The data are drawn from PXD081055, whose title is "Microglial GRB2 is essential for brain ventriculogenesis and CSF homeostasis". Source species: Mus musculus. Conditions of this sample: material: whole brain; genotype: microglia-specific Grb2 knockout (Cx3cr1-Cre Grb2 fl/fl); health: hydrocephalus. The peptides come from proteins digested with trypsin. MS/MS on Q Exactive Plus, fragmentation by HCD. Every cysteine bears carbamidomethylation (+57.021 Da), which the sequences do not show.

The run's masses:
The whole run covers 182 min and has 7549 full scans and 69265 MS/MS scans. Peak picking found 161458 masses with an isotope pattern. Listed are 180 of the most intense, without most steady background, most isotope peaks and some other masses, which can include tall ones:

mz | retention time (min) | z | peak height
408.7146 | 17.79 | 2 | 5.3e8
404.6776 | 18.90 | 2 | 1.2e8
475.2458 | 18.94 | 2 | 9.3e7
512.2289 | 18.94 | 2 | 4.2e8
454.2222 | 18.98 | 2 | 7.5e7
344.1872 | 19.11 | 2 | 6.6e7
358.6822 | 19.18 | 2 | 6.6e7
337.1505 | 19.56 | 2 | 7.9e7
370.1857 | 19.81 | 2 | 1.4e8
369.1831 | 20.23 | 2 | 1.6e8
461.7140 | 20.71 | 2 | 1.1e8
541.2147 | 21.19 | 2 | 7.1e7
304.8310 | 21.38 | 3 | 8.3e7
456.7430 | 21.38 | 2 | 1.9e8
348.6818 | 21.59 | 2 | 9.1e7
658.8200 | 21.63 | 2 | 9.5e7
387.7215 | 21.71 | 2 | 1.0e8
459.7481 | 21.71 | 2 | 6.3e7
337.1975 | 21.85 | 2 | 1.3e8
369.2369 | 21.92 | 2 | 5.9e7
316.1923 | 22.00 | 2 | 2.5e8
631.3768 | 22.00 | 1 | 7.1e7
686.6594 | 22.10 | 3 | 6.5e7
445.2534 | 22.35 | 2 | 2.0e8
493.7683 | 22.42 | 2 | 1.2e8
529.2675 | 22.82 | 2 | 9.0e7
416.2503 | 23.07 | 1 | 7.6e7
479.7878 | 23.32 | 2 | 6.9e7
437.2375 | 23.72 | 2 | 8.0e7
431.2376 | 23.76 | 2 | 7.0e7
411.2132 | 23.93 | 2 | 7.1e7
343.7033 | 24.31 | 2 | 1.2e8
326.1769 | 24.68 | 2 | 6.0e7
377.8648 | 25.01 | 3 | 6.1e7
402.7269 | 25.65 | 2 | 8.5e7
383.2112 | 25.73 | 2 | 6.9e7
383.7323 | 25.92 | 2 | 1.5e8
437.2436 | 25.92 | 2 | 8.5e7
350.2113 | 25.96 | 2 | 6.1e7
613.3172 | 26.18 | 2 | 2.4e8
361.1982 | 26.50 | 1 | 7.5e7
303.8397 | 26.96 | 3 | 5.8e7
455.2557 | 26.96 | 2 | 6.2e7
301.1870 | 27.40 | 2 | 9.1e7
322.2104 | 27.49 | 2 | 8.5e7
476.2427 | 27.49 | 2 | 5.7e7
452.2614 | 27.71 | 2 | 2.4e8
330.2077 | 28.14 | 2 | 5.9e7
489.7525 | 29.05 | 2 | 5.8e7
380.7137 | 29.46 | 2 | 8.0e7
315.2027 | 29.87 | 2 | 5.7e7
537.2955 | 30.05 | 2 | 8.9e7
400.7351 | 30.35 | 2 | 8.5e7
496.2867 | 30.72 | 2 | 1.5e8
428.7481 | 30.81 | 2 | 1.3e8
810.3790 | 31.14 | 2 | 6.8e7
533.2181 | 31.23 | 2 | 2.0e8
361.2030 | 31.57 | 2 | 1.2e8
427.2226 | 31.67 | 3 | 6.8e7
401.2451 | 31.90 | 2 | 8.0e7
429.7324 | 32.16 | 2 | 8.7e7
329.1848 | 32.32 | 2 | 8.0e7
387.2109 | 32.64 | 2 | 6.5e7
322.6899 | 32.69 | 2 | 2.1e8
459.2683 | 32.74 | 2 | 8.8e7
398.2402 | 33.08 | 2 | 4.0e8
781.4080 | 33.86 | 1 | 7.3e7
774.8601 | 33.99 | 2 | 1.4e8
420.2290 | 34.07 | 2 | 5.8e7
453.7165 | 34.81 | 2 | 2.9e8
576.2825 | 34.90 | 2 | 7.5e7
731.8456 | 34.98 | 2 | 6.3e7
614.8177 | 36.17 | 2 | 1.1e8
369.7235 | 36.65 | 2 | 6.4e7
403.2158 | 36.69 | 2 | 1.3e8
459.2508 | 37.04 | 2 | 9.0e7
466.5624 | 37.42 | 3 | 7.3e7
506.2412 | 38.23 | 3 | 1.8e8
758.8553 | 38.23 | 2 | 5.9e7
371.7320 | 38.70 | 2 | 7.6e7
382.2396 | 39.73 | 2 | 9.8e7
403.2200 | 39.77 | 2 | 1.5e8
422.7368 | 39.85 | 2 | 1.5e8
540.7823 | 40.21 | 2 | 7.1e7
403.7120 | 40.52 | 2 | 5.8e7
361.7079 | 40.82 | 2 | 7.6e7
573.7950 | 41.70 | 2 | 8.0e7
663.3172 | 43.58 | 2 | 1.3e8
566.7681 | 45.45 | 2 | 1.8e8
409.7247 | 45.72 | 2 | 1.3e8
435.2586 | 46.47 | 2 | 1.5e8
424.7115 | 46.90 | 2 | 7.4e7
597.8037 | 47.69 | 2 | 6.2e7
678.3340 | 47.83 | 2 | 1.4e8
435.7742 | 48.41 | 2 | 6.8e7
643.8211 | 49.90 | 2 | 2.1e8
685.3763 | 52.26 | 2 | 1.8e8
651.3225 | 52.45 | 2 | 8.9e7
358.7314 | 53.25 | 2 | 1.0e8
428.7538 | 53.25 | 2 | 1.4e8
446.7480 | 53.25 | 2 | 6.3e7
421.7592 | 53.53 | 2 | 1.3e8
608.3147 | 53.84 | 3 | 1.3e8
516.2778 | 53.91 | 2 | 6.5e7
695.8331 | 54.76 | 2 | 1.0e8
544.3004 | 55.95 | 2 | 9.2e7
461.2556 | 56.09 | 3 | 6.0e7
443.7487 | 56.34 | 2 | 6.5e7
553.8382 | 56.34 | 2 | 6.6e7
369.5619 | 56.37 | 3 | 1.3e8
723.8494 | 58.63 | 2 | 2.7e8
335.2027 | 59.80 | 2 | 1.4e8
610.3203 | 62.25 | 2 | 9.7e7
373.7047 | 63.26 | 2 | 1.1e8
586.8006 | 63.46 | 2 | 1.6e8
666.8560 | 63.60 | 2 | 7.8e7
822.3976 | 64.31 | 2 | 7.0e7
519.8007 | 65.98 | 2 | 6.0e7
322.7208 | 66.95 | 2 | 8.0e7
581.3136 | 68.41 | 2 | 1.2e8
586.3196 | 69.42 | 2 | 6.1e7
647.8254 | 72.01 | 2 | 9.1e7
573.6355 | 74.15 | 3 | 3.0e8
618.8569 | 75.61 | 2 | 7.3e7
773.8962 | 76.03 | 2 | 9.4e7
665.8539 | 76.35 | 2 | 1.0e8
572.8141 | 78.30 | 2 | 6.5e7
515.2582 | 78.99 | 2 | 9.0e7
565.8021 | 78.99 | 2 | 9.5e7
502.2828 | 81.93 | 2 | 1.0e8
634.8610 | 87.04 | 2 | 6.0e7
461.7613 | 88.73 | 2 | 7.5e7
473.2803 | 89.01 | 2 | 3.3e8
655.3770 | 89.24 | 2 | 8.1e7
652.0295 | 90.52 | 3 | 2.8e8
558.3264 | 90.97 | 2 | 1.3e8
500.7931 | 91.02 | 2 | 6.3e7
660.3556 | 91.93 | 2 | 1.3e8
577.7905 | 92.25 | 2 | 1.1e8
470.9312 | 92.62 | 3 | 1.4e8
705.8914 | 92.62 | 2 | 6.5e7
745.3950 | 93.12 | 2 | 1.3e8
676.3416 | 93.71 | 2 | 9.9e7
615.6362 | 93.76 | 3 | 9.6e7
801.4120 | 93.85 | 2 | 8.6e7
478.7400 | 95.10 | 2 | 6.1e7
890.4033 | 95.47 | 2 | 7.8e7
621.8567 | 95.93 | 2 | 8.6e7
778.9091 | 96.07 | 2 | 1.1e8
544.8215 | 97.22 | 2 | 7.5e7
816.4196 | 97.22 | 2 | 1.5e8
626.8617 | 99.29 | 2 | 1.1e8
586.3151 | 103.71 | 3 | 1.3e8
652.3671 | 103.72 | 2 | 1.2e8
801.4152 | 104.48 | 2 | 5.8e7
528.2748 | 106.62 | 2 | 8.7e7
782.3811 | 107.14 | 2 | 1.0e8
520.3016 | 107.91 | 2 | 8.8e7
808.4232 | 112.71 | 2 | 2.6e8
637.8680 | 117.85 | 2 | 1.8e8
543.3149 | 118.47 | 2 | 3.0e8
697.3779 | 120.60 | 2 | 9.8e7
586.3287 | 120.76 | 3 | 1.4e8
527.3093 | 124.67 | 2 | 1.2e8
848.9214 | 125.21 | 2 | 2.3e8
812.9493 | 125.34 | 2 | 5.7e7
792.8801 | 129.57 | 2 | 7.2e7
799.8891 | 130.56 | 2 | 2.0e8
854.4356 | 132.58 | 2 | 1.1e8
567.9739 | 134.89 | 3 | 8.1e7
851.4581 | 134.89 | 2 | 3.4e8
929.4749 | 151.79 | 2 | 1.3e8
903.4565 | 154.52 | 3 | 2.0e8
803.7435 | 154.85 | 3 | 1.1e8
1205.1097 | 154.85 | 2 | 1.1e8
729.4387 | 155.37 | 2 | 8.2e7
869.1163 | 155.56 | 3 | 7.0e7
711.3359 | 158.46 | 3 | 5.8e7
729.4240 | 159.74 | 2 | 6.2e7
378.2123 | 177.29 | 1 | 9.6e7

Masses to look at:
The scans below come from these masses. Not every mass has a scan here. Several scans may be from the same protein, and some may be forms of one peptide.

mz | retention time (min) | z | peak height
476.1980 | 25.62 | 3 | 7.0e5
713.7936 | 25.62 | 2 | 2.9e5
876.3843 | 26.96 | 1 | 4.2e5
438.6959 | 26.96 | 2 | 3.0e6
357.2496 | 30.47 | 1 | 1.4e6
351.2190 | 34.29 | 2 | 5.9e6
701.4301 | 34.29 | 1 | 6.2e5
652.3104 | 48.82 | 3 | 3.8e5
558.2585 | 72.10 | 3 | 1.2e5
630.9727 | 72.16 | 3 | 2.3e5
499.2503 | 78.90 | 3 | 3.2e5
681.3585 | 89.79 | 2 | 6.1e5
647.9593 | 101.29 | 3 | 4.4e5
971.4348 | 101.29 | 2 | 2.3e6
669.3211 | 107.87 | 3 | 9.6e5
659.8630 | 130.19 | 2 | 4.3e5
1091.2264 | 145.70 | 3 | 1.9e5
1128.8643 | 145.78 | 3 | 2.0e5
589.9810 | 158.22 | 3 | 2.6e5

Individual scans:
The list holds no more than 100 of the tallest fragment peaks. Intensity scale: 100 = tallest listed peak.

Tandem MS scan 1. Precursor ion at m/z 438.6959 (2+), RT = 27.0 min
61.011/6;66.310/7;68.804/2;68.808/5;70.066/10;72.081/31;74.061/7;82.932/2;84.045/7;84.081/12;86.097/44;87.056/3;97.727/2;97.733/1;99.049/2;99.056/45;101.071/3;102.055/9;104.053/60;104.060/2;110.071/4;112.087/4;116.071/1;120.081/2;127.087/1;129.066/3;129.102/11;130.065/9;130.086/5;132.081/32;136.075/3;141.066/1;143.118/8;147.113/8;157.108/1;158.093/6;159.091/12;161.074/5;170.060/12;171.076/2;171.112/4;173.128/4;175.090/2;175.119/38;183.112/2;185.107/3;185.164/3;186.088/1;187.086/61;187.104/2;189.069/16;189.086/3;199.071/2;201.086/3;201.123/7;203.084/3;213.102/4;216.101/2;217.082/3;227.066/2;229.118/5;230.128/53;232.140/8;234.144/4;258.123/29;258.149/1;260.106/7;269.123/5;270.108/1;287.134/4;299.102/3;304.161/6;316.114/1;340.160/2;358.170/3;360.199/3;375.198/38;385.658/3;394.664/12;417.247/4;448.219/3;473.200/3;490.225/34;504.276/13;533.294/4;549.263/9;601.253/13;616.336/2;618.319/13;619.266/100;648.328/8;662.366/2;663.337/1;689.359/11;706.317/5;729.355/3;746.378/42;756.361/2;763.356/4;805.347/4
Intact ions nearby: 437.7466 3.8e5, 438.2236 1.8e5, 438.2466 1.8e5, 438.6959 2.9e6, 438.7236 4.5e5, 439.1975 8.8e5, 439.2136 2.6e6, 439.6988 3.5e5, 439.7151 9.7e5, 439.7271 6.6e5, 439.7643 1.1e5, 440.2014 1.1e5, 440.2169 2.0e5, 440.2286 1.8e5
Peptide: AWEDAER (confidence 99%)
Explained peaks: 84.045: imm(E-H2O), 102.055: imm(E), 112.087: imm(R-NH3), 157.108: y1-H2O+, 158.093: y1-NH3+, 159.091: imm(W), 175.119: y1+, 230.128: a2+, 258.123: b2+, 287.134: y2-NH3+, 304.161: y2+, 316.114: EDA internal, 358.170: y3-NH3+, 375.198: y3+, 394.664: y6-NH3++, 473.200: y4-NH3+, 490.225: y4+, 601.253: y5-H2O+, 619.266: y5+, 805.347: y6+
Probably mixed in: MGANSLER/2 at m/z 439.21, with 189.069: b2+, 260.106: b3+, 417.247: y3+, 504.276: y4+, 618.319: y5+, 689.359: y6+, 746.378: y7+

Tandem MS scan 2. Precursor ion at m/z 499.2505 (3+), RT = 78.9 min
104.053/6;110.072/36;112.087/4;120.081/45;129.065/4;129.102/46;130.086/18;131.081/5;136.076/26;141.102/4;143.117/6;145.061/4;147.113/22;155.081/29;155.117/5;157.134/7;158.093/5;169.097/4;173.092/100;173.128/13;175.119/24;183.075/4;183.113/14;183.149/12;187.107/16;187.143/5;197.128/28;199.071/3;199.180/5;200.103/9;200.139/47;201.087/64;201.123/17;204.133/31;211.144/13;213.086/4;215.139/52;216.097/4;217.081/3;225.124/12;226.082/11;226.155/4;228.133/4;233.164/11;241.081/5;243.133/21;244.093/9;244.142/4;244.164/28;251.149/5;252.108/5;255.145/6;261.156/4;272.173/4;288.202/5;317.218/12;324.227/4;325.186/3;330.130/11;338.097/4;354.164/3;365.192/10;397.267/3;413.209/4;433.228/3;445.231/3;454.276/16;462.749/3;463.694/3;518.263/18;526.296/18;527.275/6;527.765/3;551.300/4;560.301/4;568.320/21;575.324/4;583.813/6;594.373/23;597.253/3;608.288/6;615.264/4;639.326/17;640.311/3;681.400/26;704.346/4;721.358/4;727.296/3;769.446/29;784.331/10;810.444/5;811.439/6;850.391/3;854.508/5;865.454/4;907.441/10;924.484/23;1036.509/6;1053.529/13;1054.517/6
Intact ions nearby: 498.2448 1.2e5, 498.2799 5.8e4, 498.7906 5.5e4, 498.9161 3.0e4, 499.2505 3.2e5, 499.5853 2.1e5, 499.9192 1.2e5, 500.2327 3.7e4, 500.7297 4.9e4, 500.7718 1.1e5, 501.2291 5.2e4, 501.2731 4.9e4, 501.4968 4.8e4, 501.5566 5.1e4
Peptide: AEELENELNHLGK (confidence 99%)
Explained peaks: 110.072: imm(H), 129.102: y1-H2O+, 130.086: y1-NH3+, 147.113: y1+, 173.092: a2+, 183.075: b2-H2O+, 187.107: y2-NH3+, 201.087: b2+, 204.133: y2+, 317.218: y3+, 330.130: b3+, 365.192: LNH internal, 454.276: y4+, 462.749: y8++, 518.263: y9-H2O++, 527.275: y9++, 551.300: y5-NH3+, 568.320: y5+, 583.813: y10++, 639.326: y11-H2O++, 681.400: y6+, 704.346: y12-NH3++, 810.444: y7+, 924.484: y8+, 1036.509: y9-NH3+, 1053.529: y9+

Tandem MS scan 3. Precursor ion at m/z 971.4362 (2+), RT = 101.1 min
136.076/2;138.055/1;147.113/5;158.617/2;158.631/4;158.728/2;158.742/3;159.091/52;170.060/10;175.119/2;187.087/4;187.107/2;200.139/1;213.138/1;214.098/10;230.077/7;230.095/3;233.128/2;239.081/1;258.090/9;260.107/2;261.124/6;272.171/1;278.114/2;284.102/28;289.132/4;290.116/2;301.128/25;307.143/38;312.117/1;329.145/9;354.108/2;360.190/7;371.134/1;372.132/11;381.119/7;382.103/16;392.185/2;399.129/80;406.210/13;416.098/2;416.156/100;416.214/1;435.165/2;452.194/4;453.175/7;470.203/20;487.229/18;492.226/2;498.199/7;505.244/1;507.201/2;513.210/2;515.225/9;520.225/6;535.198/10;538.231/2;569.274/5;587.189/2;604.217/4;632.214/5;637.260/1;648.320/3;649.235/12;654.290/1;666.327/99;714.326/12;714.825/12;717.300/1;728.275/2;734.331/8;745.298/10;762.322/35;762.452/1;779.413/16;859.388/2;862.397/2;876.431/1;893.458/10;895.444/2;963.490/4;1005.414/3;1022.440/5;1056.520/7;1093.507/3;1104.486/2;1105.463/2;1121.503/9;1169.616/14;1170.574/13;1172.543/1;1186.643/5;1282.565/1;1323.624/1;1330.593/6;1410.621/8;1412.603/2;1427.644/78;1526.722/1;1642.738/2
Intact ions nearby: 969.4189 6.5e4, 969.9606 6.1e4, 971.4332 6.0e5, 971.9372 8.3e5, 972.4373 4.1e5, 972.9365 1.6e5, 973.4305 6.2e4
Peptide: WNDVPCNYNLPYVCK (confidence 99%)
Explained peaks: 136.076: imm(Y), 147.113: y1+, 159.091: imm(W), 230.077: ND internal, 230.095: PC-CO internal, 233.128: PY-CO internal, 258.090: PC internal, 260.107: VC internal, 261.124: PY internal, 278.114: NY internal, 284.102: b2-NH3+, 289.132: y2-H2O+, 290.116: y2-NH3+, 301.128: b2+, 307.143: y2+, 329.145: NDV internal, 360.190: PYV internal, 372.132: PCN internal, 399.129: b3-NH3+, 406.210: y3+, 416.156: b3+, 487.229: a4+, 498.199: b4-NH3+, 515.225: b4+, 520.225: PYVC internal, 535.198: PCNY internal, 569.274: y4+, 649.235: PCNYN internal, 666.327: y5+, 714.326: y11++, 714.825: y11++ isotope, 762.322: PCNYNL internal, 779.413: y6+, 876.431: y7-NH3+, 893.458: y7+, 1056.520: y8+, 1170.574: y9+, 1330.593: y10+, 1410.621: y11-NH3+, 1427.644: y11+, 1526.722: y12+

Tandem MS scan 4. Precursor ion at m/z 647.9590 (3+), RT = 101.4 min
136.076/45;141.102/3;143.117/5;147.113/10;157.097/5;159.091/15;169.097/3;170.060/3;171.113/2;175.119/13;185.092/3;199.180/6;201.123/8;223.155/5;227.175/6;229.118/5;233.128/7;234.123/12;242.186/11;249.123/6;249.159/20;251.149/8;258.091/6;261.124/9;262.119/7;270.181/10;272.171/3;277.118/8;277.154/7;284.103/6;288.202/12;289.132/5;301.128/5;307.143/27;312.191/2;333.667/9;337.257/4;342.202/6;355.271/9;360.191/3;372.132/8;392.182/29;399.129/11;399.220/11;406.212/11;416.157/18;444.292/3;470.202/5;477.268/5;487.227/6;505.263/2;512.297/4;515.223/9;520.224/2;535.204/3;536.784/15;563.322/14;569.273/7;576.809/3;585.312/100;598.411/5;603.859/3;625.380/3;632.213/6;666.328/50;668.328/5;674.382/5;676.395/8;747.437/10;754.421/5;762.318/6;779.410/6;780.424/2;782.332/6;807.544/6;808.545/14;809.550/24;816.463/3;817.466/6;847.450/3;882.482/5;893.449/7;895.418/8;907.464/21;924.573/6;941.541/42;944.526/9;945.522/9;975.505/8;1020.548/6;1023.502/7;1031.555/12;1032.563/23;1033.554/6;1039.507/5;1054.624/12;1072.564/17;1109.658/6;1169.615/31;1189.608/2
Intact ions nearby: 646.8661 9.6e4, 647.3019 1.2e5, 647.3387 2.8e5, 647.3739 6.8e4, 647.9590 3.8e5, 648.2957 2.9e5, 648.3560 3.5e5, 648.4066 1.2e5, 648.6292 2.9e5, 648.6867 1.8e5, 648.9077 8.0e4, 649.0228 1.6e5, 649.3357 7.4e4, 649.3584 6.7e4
The same neutral mass as scan 3, in a different charge state and at about the same time. Shared peaks include that scan's b4+, y1+, y2+, y3+, y4+, y5+, y6+ and y7+.
Peptide: WNDVPCNYNLPYVCK (confidence 99%)
Explained peaks: 136.076: imm(Y), 147.113: y1+, 159.091: imm(W), 284.103: b2-NH3+, 289.132: y2-H2O+, 301.128: b2+, 307.143: y2+, 333.667: y5++, 360.191: PYV internal, 372.132: PCN internal, 399.129: b3-NH3+, 406.212: y3+, 416.157: b3+, 487.227: a4+, 515.223: b4+, 520.224: PYVC internal, 569.273: y4+, 666.328: y5+, 762.318: PCNYNL internal, 779.410: y6+, 893.449: y7+

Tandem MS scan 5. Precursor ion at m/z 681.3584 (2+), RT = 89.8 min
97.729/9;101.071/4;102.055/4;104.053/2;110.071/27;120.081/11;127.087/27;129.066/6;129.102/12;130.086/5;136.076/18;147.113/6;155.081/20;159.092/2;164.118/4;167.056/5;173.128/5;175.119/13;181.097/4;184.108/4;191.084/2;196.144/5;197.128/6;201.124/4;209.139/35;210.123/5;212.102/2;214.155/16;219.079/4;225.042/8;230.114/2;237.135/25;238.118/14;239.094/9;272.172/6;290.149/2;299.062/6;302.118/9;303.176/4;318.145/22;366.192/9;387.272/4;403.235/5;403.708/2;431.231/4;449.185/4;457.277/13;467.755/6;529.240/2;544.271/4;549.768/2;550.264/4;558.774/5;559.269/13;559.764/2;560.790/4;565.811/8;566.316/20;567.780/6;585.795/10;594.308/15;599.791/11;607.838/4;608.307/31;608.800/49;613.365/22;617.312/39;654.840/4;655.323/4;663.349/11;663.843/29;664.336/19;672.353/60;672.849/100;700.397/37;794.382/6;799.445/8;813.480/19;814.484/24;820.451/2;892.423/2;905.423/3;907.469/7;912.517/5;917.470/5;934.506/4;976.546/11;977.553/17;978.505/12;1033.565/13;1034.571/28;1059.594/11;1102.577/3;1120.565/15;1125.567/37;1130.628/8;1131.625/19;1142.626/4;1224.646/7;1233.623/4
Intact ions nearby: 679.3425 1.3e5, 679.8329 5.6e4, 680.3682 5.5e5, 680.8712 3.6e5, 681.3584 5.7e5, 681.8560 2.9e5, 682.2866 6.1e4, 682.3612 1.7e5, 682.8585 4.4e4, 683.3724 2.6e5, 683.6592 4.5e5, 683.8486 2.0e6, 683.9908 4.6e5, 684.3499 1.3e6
Peptide: HVFALFNTEQR (confidence 35%); HVFAIFNTEQR (confidence 35%)
Explained peaks for the leading candidate: 101.071: imm(Q), 102.055: imm(E), 110.071: imm(H), 120.081: imm(F), 175.119: y1+, 209.139: a2+, 237.135: b2+, 303.176: y2+, 366.192: b3-H2O+, 672.353: precursor-H2O++, 672.849: precursor-NH3++, 794.382: y6+, 907.469: y7+, 978.505: y8+, 1125.567: y9+, 1224.646: y10+

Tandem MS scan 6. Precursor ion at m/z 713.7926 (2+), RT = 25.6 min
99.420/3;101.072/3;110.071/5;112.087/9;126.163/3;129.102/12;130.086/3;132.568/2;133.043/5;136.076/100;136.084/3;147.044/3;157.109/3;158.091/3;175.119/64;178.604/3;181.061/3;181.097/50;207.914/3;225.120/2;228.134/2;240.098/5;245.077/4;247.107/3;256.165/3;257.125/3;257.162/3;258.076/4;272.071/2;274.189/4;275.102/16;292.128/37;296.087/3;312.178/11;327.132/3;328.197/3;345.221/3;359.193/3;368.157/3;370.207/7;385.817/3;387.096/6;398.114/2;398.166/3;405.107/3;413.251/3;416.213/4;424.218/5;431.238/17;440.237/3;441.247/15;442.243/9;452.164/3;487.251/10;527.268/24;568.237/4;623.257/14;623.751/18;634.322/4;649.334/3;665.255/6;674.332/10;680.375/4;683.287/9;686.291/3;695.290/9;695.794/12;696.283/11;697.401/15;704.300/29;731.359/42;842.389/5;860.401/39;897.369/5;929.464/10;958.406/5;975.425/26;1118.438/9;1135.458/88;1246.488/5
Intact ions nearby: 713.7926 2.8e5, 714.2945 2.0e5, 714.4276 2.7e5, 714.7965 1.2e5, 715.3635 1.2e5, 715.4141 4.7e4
Peptide: YQCDEGFSQHR (confidence 99%)
Explained peaks: 101.072: imm(Q), 110.071: imm(H), 112.087: imm(R-NH3), 133.043: imm(C(cam)), 136.076: imm(Y), 157.109: y1-H2O+, 158.091: y1-NH3+, 175.119: y1+, 245.077: DE internal, 275.102: b2-NH3+, 292.128: b2+, 312.178: y2+, 387.096: CDE-H2O internal, 405.107: CDE internal, 440.237: y3+, 452.164: b3+, 527.268: y4+, 568.237: y9++, 623.257: y10-H2O++, 623.751: y10-NH3++, 674.332: y5+, 731.359: y6+, 842.389: y7-H2O+, 860.401: y7+, 958.406: y8-NH3+, 975.425: y8+, 1118.438: y9-NH3+, 1135.458: y9+, 1246.488: y10-NH3+

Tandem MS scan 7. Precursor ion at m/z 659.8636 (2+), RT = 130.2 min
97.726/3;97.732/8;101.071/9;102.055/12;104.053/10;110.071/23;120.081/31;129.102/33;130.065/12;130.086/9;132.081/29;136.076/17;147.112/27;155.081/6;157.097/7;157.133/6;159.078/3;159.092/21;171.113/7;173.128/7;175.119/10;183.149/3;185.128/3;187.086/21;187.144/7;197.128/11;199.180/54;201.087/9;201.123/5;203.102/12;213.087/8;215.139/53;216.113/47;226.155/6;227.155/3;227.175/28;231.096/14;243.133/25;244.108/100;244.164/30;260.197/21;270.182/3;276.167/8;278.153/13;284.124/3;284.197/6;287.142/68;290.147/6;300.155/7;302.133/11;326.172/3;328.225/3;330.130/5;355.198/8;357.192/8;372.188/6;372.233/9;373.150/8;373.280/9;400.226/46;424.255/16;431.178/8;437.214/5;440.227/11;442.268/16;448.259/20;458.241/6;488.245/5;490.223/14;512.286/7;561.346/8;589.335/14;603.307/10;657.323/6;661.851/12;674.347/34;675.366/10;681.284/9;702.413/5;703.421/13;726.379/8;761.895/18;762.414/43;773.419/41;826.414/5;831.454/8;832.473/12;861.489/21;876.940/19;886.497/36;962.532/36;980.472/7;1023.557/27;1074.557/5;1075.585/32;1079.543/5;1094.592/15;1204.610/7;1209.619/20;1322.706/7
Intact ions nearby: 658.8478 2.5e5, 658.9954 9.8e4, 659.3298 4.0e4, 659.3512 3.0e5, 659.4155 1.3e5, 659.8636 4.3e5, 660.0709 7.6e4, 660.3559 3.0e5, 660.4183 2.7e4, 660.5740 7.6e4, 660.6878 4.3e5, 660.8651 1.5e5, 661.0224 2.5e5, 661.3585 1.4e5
Peptide: GWLTVSNIGIMK (confidence 99%)
Explained peaks: 104.053: imm(M), 129.102: y1-H2O+, 130.086: y1-NH3+, 147.112: y1+, 159.092: imm(W), 216.113: a2+, 244.108: b2+, 278.153: y2+, 284.197: IGI internal, 357.192: b3+, 372.188: SNIG internal, 440.227: b4-H2O+, 448.259: y4+, 458.241: b4+, 561.346: y5+, 762.414: y7+, 861.489: y8+, 962.532: y9+, 1023.557: b10-H2O+
Probably mixed in: ILTEAEIDAHLVALAERD/3 at m/z 660.35, with 227.175: b2+, 290.147: y2+, 328.225: b3+, 490.223: y4+, 603.307: y5+, 674.347: y6+, 773.419: y7+, 886.497: y8+, 1094.592: y10+, 1209.619: y11+, 1322.706: y12+

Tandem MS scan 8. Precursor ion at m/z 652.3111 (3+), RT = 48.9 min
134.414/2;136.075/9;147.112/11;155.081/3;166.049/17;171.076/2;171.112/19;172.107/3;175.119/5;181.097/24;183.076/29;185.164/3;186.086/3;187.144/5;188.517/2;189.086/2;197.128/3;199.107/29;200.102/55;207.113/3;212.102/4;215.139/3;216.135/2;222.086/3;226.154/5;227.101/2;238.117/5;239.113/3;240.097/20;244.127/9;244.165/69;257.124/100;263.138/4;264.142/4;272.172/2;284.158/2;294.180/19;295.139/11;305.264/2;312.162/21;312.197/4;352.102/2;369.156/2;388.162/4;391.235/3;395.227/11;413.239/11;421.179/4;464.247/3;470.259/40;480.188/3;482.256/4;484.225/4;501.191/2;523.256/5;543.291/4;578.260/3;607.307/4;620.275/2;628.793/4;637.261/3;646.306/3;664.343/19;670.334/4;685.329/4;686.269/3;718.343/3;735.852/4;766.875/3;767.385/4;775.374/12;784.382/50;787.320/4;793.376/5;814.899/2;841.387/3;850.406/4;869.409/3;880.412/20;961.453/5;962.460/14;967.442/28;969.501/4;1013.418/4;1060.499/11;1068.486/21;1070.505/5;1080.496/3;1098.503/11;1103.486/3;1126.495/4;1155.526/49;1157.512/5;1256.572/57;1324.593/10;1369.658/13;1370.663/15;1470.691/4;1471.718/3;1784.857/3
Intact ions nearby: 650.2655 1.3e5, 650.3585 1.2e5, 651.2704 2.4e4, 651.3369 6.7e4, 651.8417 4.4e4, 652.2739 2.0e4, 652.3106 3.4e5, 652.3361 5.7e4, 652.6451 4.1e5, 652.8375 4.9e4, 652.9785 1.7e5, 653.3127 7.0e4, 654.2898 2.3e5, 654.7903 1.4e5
Peptide: AQGMPTLTSTSSEGHPEPK (confidence 99%)
Explained peaks: 147.112: y1+, 171.076: TS-H2O internal, 171.112: PT-CO internal, 172.107: a2+, 181.097: PT-H2O internal, 183.076: b2-NH3+, 186.086: QG internal, 187.144: TL-CO internal, 189.086: TS internal, 197.128: TL-H2O internal, 199.107: PT internal, 200.102: b2+, 215.139: TL internal, 226.154: y2-H2O+, 227.101: PE internal, 239.113: b3-H2O+, 240.097: b3-NH3+, 244.165: y2+, 257.124: b3+, 388.162: b4+, 413.239: PTLT internal, 421.179: EGHP internal, 470.259: y4+, 484.225: y9++, 578.260: y11++, 620.275: y12-NH3++, 628.793: y12++, 646.306: precursor-H2O+++, 664.343: y6+, 685.329: y13++, 735.852: y14++, 775.374: y7-H2O+, 784.382: y15++, 793.376: y7+, 841.387: y16-NH3++, 869.409: b9-H2O+, 880.412: y8+, 967.442: y9+, 1068.486: y10+, 1155.526: y11+, 1256.572: y12+, 1369.658: y13+, 1370.663: y13+ isotope, 1470.691: y14+

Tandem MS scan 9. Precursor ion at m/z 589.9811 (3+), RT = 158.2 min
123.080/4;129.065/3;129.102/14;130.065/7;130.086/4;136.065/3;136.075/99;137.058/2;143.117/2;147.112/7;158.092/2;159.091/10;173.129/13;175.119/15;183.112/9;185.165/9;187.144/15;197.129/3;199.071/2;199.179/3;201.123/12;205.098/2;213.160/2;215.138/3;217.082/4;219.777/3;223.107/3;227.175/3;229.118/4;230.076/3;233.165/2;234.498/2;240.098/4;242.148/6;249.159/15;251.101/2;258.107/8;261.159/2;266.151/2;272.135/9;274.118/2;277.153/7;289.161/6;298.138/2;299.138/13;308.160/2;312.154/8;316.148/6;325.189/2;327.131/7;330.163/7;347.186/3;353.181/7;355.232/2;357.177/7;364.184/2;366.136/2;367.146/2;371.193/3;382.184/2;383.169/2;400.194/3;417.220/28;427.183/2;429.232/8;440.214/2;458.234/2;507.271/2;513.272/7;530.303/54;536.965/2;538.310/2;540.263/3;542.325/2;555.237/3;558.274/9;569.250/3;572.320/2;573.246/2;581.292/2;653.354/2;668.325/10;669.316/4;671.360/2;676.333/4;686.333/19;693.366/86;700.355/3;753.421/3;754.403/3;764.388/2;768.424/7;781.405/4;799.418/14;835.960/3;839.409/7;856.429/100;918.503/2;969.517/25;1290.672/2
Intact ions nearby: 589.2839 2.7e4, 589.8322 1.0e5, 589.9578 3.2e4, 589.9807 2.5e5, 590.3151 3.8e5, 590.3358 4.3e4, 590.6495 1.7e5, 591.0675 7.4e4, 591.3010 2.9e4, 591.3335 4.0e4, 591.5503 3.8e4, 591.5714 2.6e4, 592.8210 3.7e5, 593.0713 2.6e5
Peptide: LSEVEQLLYYLQNR (confidence 99%)
Explained peaks: 136.075: imm(Y), 158.092: y1-NH3+, 173.129: a2+, 175.119: y1+, 183.112: b2-H2O+, 199.071: SE-H2O internal, 199.179: LL-CO internal, 201.123: b2+, 217.082: SE internal, 227.175: LL internal, 229.118: EV internal, 240.098: EQ-H2O internal, 242.148: QL internal, 249.159: LY-CO internal, 258.107: EQ internal, 272.135: y2-NH3+, 277.153: LY internal, 289.161: y2+, 298.138: SEV-H2O internal, 299.138: YY-CO internal, 312.154: b3-H2O+, 316.148: SEV internal, 327.131: YY internal, 330.163: b3+, 347.186: y5++, 353.181: EQL-H2O internal, 355.232: QLL internal, 357.177: VEQ internal, 371.193: EQL internal, 400.194: y3-NH3+, 417.220: y3+, 429.232: b4+, 440.214: LYY internal, 513.272: y4-NH3+, 530.303: y4+, 540.263: b5-H2O+, 558.274: b5+, 668.325: b6-H2O+, 676.333: y5-NH3+, 686.333: b6+, 693.366: y5+, 781.405: b7-H2O+, 799.418: b7+, 839.409: y6-NH3+, 856.429: y6+, 969.517: y7+

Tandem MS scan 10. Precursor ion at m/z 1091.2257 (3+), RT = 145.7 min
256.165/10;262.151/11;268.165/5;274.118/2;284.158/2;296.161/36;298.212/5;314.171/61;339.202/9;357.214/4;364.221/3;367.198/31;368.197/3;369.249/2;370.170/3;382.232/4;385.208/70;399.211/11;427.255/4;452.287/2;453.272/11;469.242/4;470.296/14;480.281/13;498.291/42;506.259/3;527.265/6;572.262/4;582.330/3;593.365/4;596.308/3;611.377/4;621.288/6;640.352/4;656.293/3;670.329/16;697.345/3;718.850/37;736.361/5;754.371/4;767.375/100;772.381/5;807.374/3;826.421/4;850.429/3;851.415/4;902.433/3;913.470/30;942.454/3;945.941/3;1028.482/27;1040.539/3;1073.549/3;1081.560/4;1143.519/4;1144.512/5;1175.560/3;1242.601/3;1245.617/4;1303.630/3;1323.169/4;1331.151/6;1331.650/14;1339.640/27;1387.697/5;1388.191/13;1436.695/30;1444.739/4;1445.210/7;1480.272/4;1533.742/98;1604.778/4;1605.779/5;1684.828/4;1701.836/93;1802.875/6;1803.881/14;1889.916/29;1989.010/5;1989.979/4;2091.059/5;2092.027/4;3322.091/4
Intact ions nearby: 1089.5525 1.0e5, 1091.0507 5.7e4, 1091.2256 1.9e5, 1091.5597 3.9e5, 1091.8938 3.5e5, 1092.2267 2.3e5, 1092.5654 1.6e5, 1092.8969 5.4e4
Peptide: EALAIIGDINTATVSTPAPPPVDDSWLQHSR (confidence 99%)
Explained peaks: 256.165: ALA internal, 262.151: y2+, 274.118: SW internal, 296.161: b3-H2O+, 298.212: LAI internal, 314.171: b3+, 357.214: a4+, 367.198: b4-H2O+, 369.249: ALAI internal, 385.208: b4+, 399.211: y3+, 470.296: a5+, 480.281: b5-H2O+, 498.291: b5+, 506.259: PPPVD internal, 527.265: y4+, 572.262: y9++, 593.365: b6-H2O+, 611.377: b6+, 621.288: PPPVDD internal, 640.352: y5+, 670.329: y11++, 718.850: y12++, 767.375: y13++, 826.421: y6+, 851.415: y15++, 913.470: y7+, 1028.482: y8+, 1143.519: y9+, 1242.601: y10+, 1331.151: y25++, 1331.650: y25++ isotope, 1339.640: y11+, 1387.697: y26++, 1388.191: y26++ isotope, 1436.695: y12+, 1533.742: y13+, 1604.778: y14+, 1605.779: y14+ isotope, 1701.836: y15+, 1802.875: y16+, 1889.916: y17+

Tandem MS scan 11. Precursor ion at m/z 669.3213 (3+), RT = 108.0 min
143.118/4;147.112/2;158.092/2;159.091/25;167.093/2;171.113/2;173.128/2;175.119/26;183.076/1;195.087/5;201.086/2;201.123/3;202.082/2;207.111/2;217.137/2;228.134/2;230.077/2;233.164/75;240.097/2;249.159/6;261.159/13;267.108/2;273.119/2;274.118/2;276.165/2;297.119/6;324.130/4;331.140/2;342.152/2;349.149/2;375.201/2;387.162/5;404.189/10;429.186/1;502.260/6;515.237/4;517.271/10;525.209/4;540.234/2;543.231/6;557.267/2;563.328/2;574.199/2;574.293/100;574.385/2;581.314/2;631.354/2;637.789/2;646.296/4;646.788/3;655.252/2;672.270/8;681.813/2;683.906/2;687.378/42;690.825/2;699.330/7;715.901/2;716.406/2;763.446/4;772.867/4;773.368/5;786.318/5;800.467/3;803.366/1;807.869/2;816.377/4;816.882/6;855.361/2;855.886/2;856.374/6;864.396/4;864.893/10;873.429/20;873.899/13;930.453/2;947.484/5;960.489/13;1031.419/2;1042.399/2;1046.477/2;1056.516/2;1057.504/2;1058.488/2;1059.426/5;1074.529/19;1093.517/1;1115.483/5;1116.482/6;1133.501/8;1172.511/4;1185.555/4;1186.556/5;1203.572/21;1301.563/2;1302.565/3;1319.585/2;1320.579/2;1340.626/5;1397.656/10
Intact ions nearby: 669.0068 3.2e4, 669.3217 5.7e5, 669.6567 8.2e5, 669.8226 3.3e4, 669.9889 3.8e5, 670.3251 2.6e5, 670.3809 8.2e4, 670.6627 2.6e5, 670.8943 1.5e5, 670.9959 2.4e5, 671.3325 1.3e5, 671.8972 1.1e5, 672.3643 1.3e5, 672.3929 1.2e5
Peptide: FINSFGHENSWIGLNDR (confidence 99%)
Explained peaks: 143.118: IG-CO internal, 158.092: y1-NH3+, 159.091: imm(W), 167.093: GH-CO internal, 171.113: IG internal, 175.119: y1+, 195.087: GH internal, 202.082: NS internal, 228.134: IN internal, 230.077: ND internal, 233.164: a2+, 261.159: b2+, 267.108: HE internal, 273.119: y2-NH3+, 274.118: SW internal, 324.130: GHE internal, 331.140: NSF-H2O internal, 349.149: NSF internal, 375.201: b3+, 387.162: y3-NH3+, 404.189: y3+, 429.186: SFGH internal, 517.271: y4+, 557.267: y5-NH3+, 574.293: y5+, 687.378: y6+, 690.825: y12-NH3++, 699.330: y12++, 772.867: y13++, 773.368: y13++ isotope, 807.869: y14-NH3++, 816.377: y14++, 816.882: y14++ isotope, 864.396: y15-H2O++, 864.893: y15-NH3++, 960.489: y8+, 1046.477: b9+, 1056.516: y9-H2O+, 1057.504: y9-NH3+, 1074.529: y9+, 1115.483: b10-H2O+, 1116.482: b10-NH3+, 1133.501: b10+, 1185.555: y10-H2O+, 1186.556: y10-NH3+, 1203.572: y10+, 1301.563: b11-H2O+, 1302.565: b11-NH3+, 1319.585: b11+, 1320.579: b11+ isotope, 1340.626: y11+, 1397.656: y12+

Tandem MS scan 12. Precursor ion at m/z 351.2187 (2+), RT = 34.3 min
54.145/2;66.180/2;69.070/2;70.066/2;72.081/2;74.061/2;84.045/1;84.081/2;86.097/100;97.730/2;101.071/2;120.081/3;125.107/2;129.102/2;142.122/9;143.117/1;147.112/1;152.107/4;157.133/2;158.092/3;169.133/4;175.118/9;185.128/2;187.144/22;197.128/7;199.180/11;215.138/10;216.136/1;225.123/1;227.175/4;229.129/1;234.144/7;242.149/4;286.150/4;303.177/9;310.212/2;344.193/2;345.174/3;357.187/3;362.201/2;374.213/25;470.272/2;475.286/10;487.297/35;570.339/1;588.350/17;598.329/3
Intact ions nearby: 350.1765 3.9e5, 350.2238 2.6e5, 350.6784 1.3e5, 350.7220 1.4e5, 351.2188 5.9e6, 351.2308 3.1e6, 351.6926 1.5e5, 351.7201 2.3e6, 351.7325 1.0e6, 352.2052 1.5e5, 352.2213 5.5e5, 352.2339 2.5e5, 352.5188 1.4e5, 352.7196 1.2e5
Peptide: LTLAGAR (confidence 99%)
Explained peaks: 74.061: imm(T), 86.097: imm(L/I), 157.133: LA-CO internal, 158.092: y1-NH3+, 175.118: y1+, 185.128: LA internal, 187.144: a2+, 197.128: b2-H2O+, 215.138: b2+, 229.129: y2-NH3+, 242.149: LAG internal, 286.150: y3-NH3+, 303.177: y3+, 310.212: b3-H2O+, 357.187: y4-NH3+, 374.213: y4+, 470.272: y5-NH3+, 487.297: y5+, 570.339: y6-H2O+, 588.350: y6+

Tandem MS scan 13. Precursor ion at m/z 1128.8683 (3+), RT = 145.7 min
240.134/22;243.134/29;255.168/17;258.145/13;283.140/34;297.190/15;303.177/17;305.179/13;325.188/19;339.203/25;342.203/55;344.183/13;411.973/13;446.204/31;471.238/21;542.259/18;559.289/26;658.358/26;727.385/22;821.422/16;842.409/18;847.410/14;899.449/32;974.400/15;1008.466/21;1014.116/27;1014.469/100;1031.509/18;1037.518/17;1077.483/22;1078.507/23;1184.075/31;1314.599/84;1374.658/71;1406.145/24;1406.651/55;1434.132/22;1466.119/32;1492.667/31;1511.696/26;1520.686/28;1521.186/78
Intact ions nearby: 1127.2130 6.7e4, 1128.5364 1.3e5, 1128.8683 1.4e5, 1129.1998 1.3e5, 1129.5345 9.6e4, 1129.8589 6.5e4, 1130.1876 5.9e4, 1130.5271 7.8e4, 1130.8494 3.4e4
Peptide: DLLETPGQYLVYNGDLVEYDADHM(ox)AQLQR picked at isotope +2 (confidence 85%)
Explained peaks: 283.140: PGQ internal, 303.177: y2+, 342.203: b3+, 344.183: LET internal, 446.204: PGQY internal, 471.238: b4+, 559.289: PGQYL internal, 658.358: PGQYLV internal, 899.449: y7+, 1014.469: y8+, 1077.483: y18++, 1406.145: y24++, 1406.651: y24++ isotope, 1492.667: y12+, 1521.186: y26++

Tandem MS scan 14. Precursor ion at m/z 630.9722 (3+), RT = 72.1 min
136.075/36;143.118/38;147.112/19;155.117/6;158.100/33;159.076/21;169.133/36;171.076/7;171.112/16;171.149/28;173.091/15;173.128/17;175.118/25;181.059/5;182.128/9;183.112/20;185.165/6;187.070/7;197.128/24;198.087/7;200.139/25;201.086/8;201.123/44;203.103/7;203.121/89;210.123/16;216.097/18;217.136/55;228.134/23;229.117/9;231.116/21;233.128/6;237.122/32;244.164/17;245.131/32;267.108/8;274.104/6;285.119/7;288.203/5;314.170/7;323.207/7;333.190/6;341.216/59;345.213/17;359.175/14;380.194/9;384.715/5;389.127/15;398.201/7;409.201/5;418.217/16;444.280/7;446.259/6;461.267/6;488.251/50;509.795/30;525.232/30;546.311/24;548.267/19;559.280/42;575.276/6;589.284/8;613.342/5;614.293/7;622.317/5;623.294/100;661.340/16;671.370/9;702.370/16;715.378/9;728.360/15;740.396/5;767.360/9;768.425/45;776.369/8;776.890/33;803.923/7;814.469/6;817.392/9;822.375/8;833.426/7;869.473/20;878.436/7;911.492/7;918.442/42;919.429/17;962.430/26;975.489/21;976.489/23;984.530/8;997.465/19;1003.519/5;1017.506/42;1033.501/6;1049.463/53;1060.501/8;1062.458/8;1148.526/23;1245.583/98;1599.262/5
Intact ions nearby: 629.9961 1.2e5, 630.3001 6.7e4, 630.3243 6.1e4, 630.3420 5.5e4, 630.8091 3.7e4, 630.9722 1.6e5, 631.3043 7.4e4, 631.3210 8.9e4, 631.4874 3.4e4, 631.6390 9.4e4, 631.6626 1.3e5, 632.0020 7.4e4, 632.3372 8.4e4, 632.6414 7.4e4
Peptide: MVQSSIPVSGEDDKWGR (confidence 99%)
Explained peaks: 175.118: y1+, 203.121: a2+, 231.116: b2+, 274.104: SGE internal, 359.175: b3+, 389.127: SGED internal, 418.217: y3+, 525.232: y9++, 546.311: y4+, 614.293: y11-H2O++, 623.294: y11++, 661.340: y5+, 776.369: y6+, 822.375: y15-NH3++, 962.430: y8+, 1049.463: y9+, 1148.526: y10+, 1245.583: y11+
Probably mixed in: QVLPSGASHFTPPQTPTK/3 at m/z 631.67, with 147.112: y1+, 228.134: b2+, 341.216: b3+, 345.213: y3+, 446.259: y4+, 671.370: y6+, 740.396: b8+, 768.425: y7+, 869.473: y8+

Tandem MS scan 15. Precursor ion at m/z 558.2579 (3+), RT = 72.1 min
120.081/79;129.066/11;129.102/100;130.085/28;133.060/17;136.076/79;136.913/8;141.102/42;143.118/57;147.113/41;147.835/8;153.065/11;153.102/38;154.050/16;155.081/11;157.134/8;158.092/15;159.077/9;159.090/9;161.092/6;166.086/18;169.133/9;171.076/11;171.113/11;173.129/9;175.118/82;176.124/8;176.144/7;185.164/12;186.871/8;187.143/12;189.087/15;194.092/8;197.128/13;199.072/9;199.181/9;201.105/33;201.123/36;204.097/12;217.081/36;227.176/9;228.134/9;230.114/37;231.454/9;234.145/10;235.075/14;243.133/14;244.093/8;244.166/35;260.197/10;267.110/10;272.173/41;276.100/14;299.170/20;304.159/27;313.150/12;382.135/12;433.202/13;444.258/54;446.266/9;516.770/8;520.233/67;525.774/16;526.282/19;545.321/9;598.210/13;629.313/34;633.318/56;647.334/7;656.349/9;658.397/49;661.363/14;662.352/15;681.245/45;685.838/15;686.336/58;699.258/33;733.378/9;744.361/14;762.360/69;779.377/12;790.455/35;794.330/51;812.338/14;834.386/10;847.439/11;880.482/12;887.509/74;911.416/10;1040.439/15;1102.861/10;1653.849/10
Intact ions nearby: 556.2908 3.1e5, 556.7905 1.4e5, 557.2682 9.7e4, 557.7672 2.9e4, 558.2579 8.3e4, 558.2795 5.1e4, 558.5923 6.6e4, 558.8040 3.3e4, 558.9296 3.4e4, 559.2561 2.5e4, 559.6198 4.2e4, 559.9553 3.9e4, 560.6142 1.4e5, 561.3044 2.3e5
Peptide: DEHSETIVELSEER (confidence 99%)
Explained peaks: 158.092: y1-NH3+, 175.118: y1+, 176.124: y1+ isotope, 217.081: a2+, 304.159: y2+, 382.135: b3+, 433.202: y3+, 520.233: y4+, 598.210: b5+, 633.318: y5+, 681.245: b6-H2O+, 699.258: b6+, 762.360: y6+, 779.377: y13++, 794.330: b7-H2O+, 812.338: b7+, 911.416: b8+, 1040.439: b9+

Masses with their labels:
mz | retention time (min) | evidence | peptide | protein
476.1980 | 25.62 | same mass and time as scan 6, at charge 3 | YQCDEGFSQHR | Ncan
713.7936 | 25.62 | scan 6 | YQCDEGFSQHR | Ncan
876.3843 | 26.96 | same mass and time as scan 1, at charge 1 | AWEDAER | Ncan
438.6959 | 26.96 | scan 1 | AWEDAER | Ncan
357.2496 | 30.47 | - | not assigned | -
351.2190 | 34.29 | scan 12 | LTLAGAR | Ncan
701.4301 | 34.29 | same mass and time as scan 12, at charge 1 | LTLAGAR | Ncan
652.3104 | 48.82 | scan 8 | AQGMPTLTSTSSEGHPEPK | Ncan
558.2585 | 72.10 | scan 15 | DEHSETIVELSEER | Ccdc88a
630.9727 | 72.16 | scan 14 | MVQSSIPVSGEDDKWGR | Ccdc88a
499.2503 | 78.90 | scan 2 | AEELENELNHLGK | Ccdc88a
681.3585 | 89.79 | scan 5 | HVFALFNTEQR (only a guess) | Dnm3 (or a close relative), if the peptide is right
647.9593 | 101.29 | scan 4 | WNDVPCNYNLPYVCK | Ncan
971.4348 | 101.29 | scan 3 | WNDVPCNYNLPYVCK | Ncan
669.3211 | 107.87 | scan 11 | FINSFGHENSWIGLNDR | Ncan
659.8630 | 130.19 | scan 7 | GWLTVSNIGIMK | Dnm3
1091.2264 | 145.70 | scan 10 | EALAIIGDINTATVSTPAPPPVDDSWLQHSR | Dnm3
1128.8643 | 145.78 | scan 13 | DLLETPGQYLVYNGDLVEYDADHM(ox)AQLQR picked at isotope +2 | Exoc8
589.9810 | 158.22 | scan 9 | LSEVEQLLYYLQNR | Kifap3

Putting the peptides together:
- Scans 1, 3, 4, 6, 8, 11 and 12: 6 peptides of Neurocan core protein (Ncan, P55066). These scans cover residues 270-276, 859-877, 1060-1066, 1086-1102, 1147-1161 and 1194-1204 of its 1268 residues.
- Scans 2, 14 and 15: 3 peptides of Girdin (Ccdc88a, Q5SNZ0). These scans cover residues 205-218, 627-639 and 1016-1032 of its 1873 residues.
- Scans 7 and 10: 2 peptides of Dynamin-3 (Dnm3, Q8BZ98). These scans cover residues 520-531 and 731-761 of its 863 residues. Scan 5 may belong here too.